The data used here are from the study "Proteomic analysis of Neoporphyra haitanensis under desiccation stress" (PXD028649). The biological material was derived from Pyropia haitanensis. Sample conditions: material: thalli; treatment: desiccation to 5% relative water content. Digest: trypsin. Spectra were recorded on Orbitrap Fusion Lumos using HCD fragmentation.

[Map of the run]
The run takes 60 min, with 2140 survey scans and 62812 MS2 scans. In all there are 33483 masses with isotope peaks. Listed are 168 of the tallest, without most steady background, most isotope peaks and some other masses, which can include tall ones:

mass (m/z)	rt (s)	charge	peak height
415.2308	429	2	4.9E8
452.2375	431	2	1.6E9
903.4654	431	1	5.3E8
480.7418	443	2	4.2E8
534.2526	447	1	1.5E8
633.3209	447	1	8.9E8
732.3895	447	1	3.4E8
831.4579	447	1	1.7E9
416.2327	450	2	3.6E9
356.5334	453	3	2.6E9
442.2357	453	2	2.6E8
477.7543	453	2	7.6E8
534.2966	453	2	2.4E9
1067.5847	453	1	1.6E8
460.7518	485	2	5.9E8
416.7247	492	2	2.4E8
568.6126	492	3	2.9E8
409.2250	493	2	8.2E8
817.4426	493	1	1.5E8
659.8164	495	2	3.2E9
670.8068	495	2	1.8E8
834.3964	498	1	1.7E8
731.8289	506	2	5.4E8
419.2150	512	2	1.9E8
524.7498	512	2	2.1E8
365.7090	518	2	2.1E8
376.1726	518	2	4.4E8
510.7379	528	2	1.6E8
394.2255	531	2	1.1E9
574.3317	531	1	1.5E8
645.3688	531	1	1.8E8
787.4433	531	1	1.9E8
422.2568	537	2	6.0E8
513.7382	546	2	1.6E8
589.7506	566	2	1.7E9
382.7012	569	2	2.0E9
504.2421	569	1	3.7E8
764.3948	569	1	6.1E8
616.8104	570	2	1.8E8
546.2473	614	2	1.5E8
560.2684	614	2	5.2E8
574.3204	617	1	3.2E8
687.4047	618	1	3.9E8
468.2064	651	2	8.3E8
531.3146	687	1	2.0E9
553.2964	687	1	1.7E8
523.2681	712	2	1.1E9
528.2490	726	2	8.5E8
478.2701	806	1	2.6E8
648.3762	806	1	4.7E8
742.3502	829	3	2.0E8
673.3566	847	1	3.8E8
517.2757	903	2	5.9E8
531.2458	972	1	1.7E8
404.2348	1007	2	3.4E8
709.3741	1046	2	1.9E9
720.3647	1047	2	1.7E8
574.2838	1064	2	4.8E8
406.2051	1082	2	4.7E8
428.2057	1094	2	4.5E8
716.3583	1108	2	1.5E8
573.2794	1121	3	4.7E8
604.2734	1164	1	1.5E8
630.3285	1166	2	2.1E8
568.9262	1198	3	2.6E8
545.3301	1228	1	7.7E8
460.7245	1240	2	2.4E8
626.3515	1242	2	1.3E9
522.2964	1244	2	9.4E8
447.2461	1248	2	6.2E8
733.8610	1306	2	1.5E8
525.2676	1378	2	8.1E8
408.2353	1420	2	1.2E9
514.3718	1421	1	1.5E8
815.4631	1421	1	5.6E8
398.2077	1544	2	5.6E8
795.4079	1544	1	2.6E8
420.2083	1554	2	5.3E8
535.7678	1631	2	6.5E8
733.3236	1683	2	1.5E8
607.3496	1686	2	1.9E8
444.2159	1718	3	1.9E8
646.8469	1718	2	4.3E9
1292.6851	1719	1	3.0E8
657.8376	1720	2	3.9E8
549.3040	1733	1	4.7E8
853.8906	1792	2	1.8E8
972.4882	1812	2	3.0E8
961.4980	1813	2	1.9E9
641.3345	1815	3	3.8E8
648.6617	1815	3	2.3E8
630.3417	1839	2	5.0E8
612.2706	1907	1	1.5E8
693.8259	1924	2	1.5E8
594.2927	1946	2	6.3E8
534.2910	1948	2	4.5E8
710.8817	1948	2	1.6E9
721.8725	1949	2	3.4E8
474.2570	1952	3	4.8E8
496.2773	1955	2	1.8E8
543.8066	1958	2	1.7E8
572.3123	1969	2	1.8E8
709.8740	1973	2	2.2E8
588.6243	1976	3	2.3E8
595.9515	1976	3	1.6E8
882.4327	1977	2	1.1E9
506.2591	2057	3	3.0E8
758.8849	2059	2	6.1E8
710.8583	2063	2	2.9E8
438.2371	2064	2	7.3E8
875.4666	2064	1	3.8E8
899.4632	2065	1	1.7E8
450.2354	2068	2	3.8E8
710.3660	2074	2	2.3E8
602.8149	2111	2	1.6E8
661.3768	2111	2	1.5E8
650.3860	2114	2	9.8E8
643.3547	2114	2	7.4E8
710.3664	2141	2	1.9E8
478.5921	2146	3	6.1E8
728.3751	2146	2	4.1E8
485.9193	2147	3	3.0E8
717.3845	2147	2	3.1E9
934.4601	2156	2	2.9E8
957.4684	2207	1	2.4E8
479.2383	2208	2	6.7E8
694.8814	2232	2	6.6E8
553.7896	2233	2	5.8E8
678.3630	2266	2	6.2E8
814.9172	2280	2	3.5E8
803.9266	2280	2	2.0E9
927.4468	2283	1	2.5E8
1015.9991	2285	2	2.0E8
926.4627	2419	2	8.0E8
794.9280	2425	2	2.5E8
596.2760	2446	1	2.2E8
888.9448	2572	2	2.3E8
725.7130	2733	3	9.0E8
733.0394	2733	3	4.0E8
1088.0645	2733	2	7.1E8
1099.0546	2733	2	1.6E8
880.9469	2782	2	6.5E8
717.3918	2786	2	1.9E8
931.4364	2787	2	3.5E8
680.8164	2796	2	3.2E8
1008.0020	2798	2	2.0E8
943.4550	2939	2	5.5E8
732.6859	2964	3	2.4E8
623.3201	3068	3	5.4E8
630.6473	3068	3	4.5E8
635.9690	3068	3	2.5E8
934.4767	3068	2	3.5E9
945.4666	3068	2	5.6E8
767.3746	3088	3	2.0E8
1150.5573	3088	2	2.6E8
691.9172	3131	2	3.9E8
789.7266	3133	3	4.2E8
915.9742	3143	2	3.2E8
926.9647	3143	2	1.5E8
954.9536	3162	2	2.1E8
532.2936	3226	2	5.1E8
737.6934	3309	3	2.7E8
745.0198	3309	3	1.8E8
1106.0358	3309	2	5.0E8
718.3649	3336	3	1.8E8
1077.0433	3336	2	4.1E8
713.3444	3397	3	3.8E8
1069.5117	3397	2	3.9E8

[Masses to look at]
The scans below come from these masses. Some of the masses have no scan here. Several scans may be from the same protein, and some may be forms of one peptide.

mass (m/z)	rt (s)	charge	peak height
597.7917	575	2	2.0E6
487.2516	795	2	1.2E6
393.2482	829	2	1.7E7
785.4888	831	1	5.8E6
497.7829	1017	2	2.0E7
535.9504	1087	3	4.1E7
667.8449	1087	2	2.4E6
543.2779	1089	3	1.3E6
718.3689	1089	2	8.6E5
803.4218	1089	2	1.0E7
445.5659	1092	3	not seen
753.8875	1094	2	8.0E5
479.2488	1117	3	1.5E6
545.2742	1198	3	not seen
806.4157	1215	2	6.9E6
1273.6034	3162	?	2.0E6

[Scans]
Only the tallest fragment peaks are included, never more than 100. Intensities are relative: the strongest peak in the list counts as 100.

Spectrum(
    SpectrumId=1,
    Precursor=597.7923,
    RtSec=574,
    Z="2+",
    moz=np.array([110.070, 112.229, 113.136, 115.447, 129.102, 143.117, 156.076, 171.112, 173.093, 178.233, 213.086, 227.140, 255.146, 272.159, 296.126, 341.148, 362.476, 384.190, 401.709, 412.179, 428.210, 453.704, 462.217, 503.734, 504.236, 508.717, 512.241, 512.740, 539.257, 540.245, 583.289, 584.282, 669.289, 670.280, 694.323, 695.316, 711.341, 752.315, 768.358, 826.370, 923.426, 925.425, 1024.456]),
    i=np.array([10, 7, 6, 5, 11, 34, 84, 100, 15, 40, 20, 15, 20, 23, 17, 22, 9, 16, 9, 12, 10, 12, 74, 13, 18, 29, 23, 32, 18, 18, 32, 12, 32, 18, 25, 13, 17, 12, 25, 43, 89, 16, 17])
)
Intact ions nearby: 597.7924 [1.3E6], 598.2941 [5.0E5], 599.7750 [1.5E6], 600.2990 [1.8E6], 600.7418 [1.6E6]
Potential peptides:
1) VATPDQAQEVH (prob. 99%)
Fragment ions: 171.112 b2; 923.426 y8; 156.076 y1; 462.217 y8++; 826.370 y7; 143.117 a2; 583.289 y5; 669.289 internal PDQAQE; 512.740 y9++; 694.323 y6-NH3; 512.241 y4; 272.159 b3; 341.148 internal PDQ; 213.086 internal PD; 255.146 y2; 539.257 y10-H2O++; 540.245 internal PDQAQ; 1024.456 y9; 711.341 y6; 384.190 y3; 173.093 internal AT; 503.734 y9-H2O++; 453.704 y8-NH3++; 110.070 imm H

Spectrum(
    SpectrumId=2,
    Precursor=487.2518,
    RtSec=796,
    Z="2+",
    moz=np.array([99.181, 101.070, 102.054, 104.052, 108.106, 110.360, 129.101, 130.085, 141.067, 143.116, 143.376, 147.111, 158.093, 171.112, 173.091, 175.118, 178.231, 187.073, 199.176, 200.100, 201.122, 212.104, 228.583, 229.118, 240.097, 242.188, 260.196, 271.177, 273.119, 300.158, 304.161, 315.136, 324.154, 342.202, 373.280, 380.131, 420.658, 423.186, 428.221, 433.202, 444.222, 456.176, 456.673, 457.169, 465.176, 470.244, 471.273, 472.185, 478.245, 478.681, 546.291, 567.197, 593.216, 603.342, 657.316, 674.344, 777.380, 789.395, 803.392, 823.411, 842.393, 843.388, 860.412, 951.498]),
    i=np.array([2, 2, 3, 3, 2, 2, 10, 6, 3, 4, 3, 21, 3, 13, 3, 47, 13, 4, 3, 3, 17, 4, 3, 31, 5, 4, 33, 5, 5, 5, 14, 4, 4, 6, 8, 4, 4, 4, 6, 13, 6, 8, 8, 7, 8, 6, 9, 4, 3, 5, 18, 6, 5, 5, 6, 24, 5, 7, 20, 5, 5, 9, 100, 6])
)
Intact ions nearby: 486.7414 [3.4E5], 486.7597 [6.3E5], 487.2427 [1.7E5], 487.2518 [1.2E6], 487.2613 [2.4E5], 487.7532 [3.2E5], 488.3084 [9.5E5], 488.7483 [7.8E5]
Potential peptides:
1) IGEQLEER (prob. 99%)
Fragment ions: 860.412 y7; 175.118 y1; 674.344 y5; 803.392 y6; 546.291 y4; 304.161 y2; 171.112 b2; 433.202 y3; 843.388 y7-NH3; 657.316 y5-NH3; 428.221 b4; 842.393 y7-H2O; 300.158 b3; 187.073 internal GE; 143.116 a2; 158.093 y1-NH3; 478.245 p-H2O++; 102.054 imm E; 101.070 imm Q

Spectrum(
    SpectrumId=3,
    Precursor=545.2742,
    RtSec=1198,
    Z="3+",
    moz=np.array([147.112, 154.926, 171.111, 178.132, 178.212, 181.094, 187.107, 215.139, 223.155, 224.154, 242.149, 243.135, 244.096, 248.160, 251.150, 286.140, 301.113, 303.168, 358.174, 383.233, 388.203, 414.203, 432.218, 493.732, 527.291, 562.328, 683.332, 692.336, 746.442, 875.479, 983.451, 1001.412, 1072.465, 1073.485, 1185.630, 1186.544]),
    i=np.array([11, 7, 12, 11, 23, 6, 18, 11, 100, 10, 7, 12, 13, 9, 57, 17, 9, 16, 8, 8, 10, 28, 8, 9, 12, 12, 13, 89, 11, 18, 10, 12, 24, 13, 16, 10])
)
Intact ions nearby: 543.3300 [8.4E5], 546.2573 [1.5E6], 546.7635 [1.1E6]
Potential peptides:
1) HIPTIAESDETVATK with a sodium ion in place of a proton (+21.982 Da) (unlocalised) (prob. 40%)
Fragment ions: 223.155 a2; 692.336 y13++; 251.150 b2; 1072.465 y10; 683.332 y13-H2O++; 562.328 b5; 215.139 internal TI; 147.112 y1; 248.160 y2; 493.732 b9++

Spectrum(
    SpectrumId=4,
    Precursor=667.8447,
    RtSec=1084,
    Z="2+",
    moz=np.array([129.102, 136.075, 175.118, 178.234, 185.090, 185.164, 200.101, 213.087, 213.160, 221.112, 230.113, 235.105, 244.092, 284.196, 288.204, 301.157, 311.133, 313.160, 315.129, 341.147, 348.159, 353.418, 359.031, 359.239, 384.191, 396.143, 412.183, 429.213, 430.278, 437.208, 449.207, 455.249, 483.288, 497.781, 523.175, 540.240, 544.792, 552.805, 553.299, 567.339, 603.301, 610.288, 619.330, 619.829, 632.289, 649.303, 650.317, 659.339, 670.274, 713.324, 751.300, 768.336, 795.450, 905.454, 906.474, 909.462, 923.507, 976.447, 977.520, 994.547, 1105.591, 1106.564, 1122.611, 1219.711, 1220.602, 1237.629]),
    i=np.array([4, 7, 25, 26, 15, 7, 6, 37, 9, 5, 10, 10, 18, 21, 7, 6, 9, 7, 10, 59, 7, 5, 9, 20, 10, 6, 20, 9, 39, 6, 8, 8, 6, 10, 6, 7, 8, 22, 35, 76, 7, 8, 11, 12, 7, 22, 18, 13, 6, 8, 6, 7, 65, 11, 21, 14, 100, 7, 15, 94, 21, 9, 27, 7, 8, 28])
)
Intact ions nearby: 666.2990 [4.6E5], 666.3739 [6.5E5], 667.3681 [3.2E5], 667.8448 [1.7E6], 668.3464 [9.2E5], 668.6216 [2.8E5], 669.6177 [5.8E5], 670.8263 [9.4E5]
Potential peptides:
1) PDQAQEVHAALR (prob. 99%)
Fragment ions: 923.507 y8; 994.547 y9; 567.339 y5; 795.450 y7; 341.147 b3; 430.278 y4; 213.087 b2; 553.299 y10-NH3++; 1237.629 y11; 1122.611 y10; 175.118 y1; 552.805 y10-H2O++; 906.474 y8-NH3; 1105.591 y10-NH3; 359.239 y3; 412.183 b4; 244.092 internal DQ; 977.520 y9-NH3; 185.090 a2; 659.339 p-NH3++; 497.781 y9++; 384.191 a4; 315.129 internal DQA; 1220.602 y11-NH3; 540.240 b5; 976.447 b9; 288.204 y2

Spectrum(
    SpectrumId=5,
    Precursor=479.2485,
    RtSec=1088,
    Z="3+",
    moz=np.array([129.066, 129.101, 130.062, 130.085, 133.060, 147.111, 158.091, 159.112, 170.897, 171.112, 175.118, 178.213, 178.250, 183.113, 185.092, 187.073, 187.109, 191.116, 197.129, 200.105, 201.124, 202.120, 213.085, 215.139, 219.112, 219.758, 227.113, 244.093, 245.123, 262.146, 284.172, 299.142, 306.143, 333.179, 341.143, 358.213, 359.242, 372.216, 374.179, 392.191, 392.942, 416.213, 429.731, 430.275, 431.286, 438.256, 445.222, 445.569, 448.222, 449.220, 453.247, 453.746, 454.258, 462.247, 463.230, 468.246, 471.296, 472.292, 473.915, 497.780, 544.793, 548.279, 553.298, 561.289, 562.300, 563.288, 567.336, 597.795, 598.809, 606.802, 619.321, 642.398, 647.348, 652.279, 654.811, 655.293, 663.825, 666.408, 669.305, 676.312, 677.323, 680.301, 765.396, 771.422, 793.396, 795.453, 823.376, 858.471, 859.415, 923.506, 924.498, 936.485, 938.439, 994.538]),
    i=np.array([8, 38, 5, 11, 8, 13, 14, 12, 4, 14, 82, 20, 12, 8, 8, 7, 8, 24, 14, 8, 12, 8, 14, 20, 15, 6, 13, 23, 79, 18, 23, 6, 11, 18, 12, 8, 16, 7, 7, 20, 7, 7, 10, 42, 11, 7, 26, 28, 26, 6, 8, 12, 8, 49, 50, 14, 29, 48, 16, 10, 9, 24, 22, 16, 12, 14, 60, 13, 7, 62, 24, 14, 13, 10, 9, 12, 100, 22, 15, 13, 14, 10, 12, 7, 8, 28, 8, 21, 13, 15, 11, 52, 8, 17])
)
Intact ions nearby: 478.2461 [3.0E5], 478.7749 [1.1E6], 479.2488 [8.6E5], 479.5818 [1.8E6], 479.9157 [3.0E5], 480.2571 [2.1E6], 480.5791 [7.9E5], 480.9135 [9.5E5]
Compared with scan 4, the neutral mass is about 101.05 Da heavier. Recurring here: that scan's y1, y3, y4, y5, y7, y8, y9 and y9++.
Potential peptides:
1) TPDQAQEVHAALR (prob. 99%)
Fragment ions: 175.118 y1; 567.336 y5; 462.247 y8++; 430.275 y4; 795.453 y7; 619.321 y11++; 284.172 y5++; 666.408 y6; 553.298 y10-NH3++; 994.538 y9; 359.242 y3; 923.506 y8; 171.112 a2; 158.091 y1-NH3; 453.746 y8-NH3++; 341.143 internal PDQ; 497.780 y9++; 453.247 y8-H2O++

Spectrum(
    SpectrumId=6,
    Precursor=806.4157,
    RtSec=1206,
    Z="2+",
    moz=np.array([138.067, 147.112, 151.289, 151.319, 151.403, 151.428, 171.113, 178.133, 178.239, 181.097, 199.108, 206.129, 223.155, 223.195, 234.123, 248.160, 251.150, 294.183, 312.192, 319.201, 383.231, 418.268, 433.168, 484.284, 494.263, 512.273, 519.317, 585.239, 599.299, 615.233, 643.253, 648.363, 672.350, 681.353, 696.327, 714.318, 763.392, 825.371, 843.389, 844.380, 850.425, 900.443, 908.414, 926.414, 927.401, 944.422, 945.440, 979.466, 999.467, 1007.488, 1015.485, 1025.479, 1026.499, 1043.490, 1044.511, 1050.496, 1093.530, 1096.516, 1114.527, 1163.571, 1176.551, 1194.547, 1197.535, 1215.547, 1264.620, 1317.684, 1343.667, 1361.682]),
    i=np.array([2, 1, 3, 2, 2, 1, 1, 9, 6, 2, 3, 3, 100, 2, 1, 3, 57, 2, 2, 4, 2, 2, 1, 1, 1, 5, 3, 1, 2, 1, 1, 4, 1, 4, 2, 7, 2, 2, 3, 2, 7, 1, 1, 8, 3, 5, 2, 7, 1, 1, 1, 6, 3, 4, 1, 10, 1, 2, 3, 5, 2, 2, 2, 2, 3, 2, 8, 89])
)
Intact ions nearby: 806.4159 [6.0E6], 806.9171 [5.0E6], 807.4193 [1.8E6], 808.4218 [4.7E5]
Potential peptides:
1) HIPTIAESDETVATK (prob. 99%)
Fragment ions: 223.155 a2; 1361.682 y13; 251.150 b2; 1050.496 y10; 1343.667 y13-H2O; 979.466 y9; 850.425 y8; 512.273 internal PTIAE; 1163.571 y11; 648.363 y6; 681.353 y13++; 319.201 y3; 1264.620 y12; 199.108 internal PT; 248.160 y2; 519.317 y5; 294.183 internal IPT-H2O; 763.392 y7; 383.231 internal PTIA; 1176.551 b11-H2O; 418.268 y4; 181.097 internal PT-H2O; 312.192 internal IPT; 1194.547 b11; 672.350 y13-H2O++; 171.113 internal VA; 147.112 y1; 1093.530 b10

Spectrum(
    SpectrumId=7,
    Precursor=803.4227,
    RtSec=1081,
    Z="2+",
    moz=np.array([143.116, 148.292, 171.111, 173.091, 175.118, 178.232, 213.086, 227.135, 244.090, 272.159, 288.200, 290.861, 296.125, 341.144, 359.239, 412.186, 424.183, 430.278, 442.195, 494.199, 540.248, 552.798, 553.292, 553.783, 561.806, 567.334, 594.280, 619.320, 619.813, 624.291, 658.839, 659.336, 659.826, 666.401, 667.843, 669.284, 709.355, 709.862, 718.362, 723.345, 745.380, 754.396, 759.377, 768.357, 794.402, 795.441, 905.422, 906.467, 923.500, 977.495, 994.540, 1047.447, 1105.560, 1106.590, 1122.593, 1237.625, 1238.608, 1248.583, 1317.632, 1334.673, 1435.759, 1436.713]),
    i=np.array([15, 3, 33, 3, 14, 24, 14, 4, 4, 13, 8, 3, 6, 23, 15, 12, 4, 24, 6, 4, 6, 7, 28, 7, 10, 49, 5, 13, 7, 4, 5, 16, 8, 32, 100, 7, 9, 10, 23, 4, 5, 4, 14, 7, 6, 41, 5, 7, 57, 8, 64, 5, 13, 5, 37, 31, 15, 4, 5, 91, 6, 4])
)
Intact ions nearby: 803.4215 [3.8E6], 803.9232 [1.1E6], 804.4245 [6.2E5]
Compared with scan 5, this peptide measures about 170.11 Da heavier. Shared peaks include scan 5's y3, y4, y5, y6, y7, y8, y9 and y11++.
Potential peptides:
1) VATPDQAQEVHAALR (prob. 99%)
Fragment ions: 667.843 y12++; 1334.673 y12; 994.540 y9; 923.500 y8; 567.334 y5; 795.441 y7; 1122.593 y10; 171.111 b2; 666.401 y6; 1237.625 y11; 553.292 y10-NH3++; 430.278 y4; 718.362 y13++; 341.144 internal PDQ; 659.336 y12-NH3++; 359.239 y3; 143.116 a2; 175.118 y1; 213.086 internal PD; 619.320 y11++; 272.159 b3; 1105.560 y10-NH3; 561.806 y10++; 709.862 y13-NH3++; 709.355 y13-H2O++; 977.495 y9-NH3; 288.200 y2; 659.826 b13++; 669.284 internal PDQAQE; 906.467 y8-NH3; 552.798 y10-H2O++; 794.402 p-H2O++; 594.280 b6-H2O; 1317.632 y12-NH3; 658.839 y12-H2O++; 745.380 y14-NH3++; 244.090 internal DQ; 624.291 b12++; 173.091 internal AT

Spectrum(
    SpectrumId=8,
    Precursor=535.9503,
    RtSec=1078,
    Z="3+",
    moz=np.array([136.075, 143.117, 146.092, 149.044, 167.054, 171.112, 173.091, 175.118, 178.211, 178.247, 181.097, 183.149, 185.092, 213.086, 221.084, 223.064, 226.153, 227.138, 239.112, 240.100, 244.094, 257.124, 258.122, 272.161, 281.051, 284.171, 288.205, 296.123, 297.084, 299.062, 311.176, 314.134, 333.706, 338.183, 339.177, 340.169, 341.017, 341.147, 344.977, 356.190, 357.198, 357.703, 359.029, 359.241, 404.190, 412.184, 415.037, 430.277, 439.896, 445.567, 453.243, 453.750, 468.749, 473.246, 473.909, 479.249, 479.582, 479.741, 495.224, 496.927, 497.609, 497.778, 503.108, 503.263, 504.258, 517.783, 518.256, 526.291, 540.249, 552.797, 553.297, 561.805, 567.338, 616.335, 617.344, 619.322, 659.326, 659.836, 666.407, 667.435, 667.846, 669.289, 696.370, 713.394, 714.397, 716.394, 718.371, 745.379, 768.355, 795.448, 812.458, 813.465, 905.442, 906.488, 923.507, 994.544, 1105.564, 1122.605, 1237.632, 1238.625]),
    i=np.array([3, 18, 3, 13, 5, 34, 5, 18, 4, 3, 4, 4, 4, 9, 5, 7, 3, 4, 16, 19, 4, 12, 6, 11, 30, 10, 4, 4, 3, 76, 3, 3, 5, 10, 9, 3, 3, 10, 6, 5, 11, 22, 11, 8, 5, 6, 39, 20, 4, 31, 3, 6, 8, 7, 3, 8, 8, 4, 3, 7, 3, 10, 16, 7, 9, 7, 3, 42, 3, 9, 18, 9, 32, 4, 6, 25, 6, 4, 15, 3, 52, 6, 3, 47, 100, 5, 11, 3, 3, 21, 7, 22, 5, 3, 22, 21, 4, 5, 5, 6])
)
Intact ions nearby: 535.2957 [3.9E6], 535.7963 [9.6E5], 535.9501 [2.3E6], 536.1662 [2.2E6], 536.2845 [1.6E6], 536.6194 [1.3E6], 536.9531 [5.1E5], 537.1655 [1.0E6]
Same neutral mass as scan 7, in a different charge state and at about the same time. Recurring here: scan 7's y8, y9, y10, y10++, y11, y11++, y12++ and y13++.
Potential peptides:
1) VATPDQAQEVHAALR (prob. 99%)
Fragment ions: 667.846 y12++; 171.112 b2; 567.338 y5; 445.567 y12+++; 619.322 y11++; 923.507 y8; 795.448 y7; 994.544 y9; 430.277 y4; 143.117 a2; 175.118 y1; 553.297 y10-NH3++; 666.407 y6; 272.161 b3; 718.371 y13++; 284.171 y5++; 341.147 internal PDQ; 497.778 y9++; 561.805 y10++; 552.797 y10-H2O++; 479.582 y13+++ isotope; 359.241 y3; 479.249 y13+++; 453.750 y8-NH3++; 412.184 internal PDQA; 659.326 y12-NH3++; 669.289 internal PDQAQE; 1238.625 y11 isotope; 1237.632 y11; 333.706 y6++; 1122.605 y10; 296.123 internal TPD-H2O; 1105.564 y10-NH3; 288.205 y2; 906.488 y8-NH3; 745.379 y14-NH3++; 314.134 internal TPD

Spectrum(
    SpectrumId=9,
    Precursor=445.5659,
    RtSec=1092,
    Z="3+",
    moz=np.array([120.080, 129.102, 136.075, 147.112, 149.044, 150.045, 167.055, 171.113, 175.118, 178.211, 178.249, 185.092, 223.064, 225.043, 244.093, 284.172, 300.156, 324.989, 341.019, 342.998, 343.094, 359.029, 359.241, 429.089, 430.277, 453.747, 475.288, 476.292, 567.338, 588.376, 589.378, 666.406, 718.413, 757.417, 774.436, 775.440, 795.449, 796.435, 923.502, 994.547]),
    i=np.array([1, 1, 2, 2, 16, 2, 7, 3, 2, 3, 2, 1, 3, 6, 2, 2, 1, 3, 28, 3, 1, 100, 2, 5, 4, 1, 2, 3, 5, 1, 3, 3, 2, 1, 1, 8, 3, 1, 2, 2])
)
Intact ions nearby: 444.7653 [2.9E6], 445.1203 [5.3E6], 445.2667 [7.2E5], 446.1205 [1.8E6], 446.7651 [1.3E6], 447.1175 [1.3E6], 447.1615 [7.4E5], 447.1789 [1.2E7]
Same neutral mass as scan 4, at another charge and at about the same time. Recurring here: that scan's y1, y3, y4, y5, y7, y8 and y9.
Potential peptides:
1) PDQAQEVHAALR (prob. 90%)
Fragment ions: 567.338 y5; 430.277 y4; 795.449 y7; 666.406 y6; 284.172 y5++; 359.241 y3; 175.118 y1; 923.502 y8; 994.547 y9; 453.747 y8-NH3++; 185.092 a2

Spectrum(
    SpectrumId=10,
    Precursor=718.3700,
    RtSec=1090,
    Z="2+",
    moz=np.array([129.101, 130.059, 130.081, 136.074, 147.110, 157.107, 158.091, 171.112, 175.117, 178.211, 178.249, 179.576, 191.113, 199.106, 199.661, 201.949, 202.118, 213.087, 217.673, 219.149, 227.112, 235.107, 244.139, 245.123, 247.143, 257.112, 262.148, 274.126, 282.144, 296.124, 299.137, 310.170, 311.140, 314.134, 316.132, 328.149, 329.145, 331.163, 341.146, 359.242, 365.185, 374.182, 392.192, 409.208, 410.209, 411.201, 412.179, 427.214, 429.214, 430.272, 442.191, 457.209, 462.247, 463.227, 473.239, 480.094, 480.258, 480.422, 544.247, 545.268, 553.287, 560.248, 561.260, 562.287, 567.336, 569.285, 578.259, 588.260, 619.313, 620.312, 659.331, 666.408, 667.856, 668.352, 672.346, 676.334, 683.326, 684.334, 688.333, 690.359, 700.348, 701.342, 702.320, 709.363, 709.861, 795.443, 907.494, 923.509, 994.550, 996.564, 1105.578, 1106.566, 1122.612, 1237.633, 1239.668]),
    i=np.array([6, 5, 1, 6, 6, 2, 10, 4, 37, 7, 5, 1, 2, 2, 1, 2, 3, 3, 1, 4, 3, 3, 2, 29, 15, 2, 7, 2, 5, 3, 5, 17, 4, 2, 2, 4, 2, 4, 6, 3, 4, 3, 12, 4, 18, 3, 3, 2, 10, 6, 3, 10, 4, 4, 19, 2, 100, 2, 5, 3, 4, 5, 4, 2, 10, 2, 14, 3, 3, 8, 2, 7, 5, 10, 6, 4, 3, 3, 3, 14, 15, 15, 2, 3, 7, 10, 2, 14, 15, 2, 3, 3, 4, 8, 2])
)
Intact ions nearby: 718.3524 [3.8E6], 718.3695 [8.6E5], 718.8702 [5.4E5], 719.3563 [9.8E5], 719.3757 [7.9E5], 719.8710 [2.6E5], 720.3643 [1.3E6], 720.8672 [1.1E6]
The same neutral mass as scan 5, in a different charge state and at about the same time. The peaks in common include that scan's y3, y4, y5, y6, y7, y8, y9 and y11++.
Potential peptides:
1) TPDQAQEVHAALR (prob. 99%)
Fragment ions: 175.117 y1; 994.550 y9; 923.509 y8; 158.091 y1-NH3; 795.443 y7; 567.336 y5; 1237.633 y11; 666.408 y6; 709.861 p-NH3++; 430.272 y4; 341.146 internal PDQ; 667.856 y12++; 1122.612 y10; 171.112 a2; 553.287 y10-NH3++; 359.242 y3; 1105.578 y10-NH3; 709.363 p-H2O++; 442.191 b4; 412.179 internal PDQA; 296.124 b3-H2O; 619.313 y11++; 659.331 y12-NH3++; 199.106 b2; 314.134 b3; 157.107 y1-H2O; 329.145 internal AQE

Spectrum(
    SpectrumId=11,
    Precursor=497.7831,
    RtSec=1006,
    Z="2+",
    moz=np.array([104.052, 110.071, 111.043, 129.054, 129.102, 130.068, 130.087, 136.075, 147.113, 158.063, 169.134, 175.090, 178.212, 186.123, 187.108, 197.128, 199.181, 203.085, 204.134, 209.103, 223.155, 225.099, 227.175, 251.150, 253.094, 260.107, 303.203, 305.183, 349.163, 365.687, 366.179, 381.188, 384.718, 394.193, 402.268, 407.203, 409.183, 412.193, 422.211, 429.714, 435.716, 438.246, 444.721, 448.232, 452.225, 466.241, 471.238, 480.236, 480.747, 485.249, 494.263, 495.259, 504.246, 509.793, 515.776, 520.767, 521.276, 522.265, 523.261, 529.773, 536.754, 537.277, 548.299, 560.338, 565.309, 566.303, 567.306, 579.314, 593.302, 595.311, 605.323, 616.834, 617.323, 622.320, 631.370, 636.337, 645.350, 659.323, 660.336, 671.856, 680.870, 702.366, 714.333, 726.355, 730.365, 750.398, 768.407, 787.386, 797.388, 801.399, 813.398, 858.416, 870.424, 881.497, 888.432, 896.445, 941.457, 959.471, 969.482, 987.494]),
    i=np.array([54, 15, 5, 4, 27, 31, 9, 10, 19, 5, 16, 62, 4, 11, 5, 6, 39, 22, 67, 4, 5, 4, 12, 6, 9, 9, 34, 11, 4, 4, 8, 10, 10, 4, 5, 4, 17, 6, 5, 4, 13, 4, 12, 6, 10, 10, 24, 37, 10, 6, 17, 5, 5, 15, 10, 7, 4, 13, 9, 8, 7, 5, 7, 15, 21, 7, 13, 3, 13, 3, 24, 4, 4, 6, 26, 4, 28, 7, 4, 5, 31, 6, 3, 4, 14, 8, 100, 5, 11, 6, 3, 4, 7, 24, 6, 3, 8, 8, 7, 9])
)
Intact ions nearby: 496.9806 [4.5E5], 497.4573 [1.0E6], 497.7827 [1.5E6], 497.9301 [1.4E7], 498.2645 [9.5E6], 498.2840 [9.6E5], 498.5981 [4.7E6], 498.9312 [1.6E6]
Potential peptides:
1) ILYGGSVSAK (prob. 65%)
Fragment ions: 199.181 a2; 129.102 y1-H2O; 605.323 y7; 147.113 y1; 227.175 b2; 305.183 y3; 136.075 imm Y; 130.087 y1-NH3; 548.299 y6
Likely interfering peptide: MAGVDHIHAGTVVGK/3 at m/z 497.93, with 203.085 b2; 204.134 y2; 260.107 b3; 303.203 y3; 402.268 y4; 560.338 y6

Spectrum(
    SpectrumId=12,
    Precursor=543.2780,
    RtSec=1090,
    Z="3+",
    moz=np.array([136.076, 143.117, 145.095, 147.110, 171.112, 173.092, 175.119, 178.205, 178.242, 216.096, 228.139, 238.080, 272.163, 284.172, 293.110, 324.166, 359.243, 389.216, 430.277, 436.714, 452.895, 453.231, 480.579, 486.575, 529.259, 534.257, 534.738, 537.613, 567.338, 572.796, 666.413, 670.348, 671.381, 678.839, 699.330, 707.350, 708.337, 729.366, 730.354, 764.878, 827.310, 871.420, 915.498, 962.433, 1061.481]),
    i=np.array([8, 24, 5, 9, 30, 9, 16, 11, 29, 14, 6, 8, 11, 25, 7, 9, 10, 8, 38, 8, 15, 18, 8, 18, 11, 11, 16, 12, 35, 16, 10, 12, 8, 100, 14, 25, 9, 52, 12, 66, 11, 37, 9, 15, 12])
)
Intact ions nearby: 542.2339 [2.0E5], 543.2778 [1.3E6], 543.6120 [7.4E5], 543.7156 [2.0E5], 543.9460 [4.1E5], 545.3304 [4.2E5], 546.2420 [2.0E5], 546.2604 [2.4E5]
Relative to scan 7, this peptide measures about 21.98 Da heavier. Shared peaks include scan 7's b2, b3, y1, y3, y4, y5 and y6. Moved by the same mass, divided by the ion's charge: scan 7's y10++ to 572.796, y12++ to 678.839, y13++ to 729.366.
Potential peptides:
1) VATPDQAQEVHAALR with a sodium ion in place of a proton (+21.982 Da) (unlocalised) (prob. 90%)
Fragment ions: 678.839 y12++; 764.878 y14++; 729.366 y13++; 430.277 y4; 567.338 y5; 171.112 b2; 284.172 y5++; 143.117 a2; 453.231 y12+++ isotope; 486.575 y13+++; 572.796 y10++; 175.119 y1; 962.433 b9; 452.895 y12+++; 1061.481 b10; 272.163 b3; 359.243 y3; 666.413 y6; 173.092 internal AT

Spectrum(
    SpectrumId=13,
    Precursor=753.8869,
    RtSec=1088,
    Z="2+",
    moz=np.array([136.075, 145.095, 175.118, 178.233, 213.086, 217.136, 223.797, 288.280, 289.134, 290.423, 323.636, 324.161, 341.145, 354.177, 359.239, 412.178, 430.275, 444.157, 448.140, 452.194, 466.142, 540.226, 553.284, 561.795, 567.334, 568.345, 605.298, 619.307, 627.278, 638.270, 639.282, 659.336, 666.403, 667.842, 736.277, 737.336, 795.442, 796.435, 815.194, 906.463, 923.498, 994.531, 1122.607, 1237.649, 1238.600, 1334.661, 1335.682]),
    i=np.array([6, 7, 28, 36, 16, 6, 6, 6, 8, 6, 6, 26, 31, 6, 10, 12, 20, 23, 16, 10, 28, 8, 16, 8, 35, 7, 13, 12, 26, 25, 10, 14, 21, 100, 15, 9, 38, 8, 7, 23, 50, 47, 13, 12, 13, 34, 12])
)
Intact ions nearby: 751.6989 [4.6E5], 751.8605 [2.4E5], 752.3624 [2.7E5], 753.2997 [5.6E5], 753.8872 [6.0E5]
Against scan 10, the neutral mass is about 71.03 Da heavier. The peaks in common include scan 10's y5, y6, y7, y8, y9, y10, y11++ and y12++.
Potential peptides:
1) ATPDQAQEVHAALR (prob. 99%)
Fragment ions: 667.842 y12++; 923.498 y8; 994.531 y9; 795.442 y7; 567.334 y5; 1334.661 y12; 341.145 internal PDQ; 175.118 y1; 906.463 y8-NH3; 666.403 y6; 430.275 y4; 213.086 internal PD; 553.284 y10-NH3++; 659.336 y12-NH3++; 1122.607 y10; 412.178 internal PDQA; 619.307 y11++; 359.239 y3; 561.795 y10++; 145.095 a2

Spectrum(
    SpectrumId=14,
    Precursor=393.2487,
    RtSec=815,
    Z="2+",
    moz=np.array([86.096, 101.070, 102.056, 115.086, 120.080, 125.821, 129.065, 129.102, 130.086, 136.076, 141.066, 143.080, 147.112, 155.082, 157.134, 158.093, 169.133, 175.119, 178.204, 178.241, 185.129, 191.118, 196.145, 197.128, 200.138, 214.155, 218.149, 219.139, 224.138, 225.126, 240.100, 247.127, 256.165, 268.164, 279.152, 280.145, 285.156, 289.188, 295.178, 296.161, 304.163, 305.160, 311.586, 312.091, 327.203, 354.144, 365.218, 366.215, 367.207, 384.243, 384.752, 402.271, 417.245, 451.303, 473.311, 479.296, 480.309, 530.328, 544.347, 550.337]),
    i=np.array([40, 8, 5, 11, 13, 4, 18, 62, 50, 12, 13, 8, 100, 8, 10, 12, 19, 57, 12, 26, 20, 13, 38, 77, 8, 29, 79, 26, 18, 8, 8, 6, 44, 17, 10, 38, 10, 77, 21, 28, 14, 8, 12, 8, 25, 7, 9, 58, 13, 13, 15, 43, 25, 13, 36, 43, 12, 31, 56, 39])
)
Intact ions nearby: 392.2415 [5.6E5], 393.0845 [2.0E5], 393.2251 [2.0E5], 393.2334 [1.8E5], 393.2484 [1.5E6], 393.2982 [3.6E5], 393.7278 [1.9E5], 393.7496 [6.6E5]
Potential peptides:
1) QLAAIAAK (prob. 99%)
Fragment ions: 147.112 y1; 218.149 y2; 289.188 y3; 129.102 y1-H2O; 366.215 b4-H2O; 544.347 y6; 130.086 y1-NH3; 256.165 internal LAA; 402.271 y4; 479.296 b5-H2O; 86.096 imm L/I; 550.337 b6-H2O; 473.311 y5; 214.155 a2; 296.161 b3-NH3; 327.203 internal AAIA; 295.178 b3-H2O; 185.129 internal LA; 224.138 b2-H2O; 384.243 p-H2O++; 115.086 internal AA-CO; 157.134 internal LA-CO; 200.138 y2-H2O; 225.126 b2-NH3; 101.070 a1; 143.080 internal AA

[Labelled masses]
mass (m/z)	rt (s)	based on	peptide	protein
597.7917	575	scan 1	VATPDQAQEVH	Uncharacterized protein (A0ACC3C4H2)
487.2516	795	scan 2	IGEQLEER	Uncharacterized protein (A0ACC3C4H2)
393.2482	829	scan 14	QLAAIAAK	Uncharacterized protein (A0ACC3C4H2)
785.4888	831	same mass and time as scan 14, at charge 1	QLAAIAAK	Uncharacterized protein (A0ACC3C4H2)
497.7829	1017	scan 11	ILYGGSVSAK (uncertain)	Uncharacterized protein (A0ACC3C4H2), if the peptide is right
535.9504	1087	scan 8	VATPDQAQEVHAALR	Uncharacterized protein (A0ACC3C4H2)
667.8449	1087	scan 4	PDQAQEVHAALR	Uncharacterized protein (A0ACC3C4H2)
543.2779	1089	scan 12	VATPDQAQEVHAALR + a sodium ion in place of a proton (+21.982 Da) (site open)	Uncharacterized protein (A0ACC3C4H2)
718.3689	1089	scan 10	TPDQAQEVHAALR	Uncharacterized protein (A0ACC3C4H2)
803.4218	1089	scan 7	VATPDQAQEVHAALR	Uncharacterized protein (A0ACC3C4H2)
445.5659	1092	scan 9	PDQAQEVHAALR	Uncharacterized protein (A0ACC3C4H2)
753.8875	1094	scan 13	ATPDQAQEVHAALR	Uncharacterized protein (A0ACC3C4H2)
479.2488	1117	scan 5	TPDQAQEVHAALR	Uncharacterized protein (A0ACC3C4H2)
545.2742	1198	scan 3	HIPTIAESDETVATK + a sodium ion in place of a proton (+21.982 Da) (site open) (only a guess)	Uncharacterized protein (A0ACC3C4H2), if the peptide is right
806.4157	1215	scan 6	HIPTIAESDETVATK	Uncharacterized protein (A0ACC3C4H2)
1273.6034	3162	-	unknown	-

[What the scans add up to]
- Scans 1, 2, 4, 5, 6, 7, 8, 9, 10, 12, 13 and 14: 8 peptides of Uncharacterized protein (I4F81_007602, A0ACC3C4H2, Pyropia yezoensis). These scans cover residues 216-230, 245-252, 264-271 and 293-307 of its 374 residues. Scans 3 and 11 may belong here too.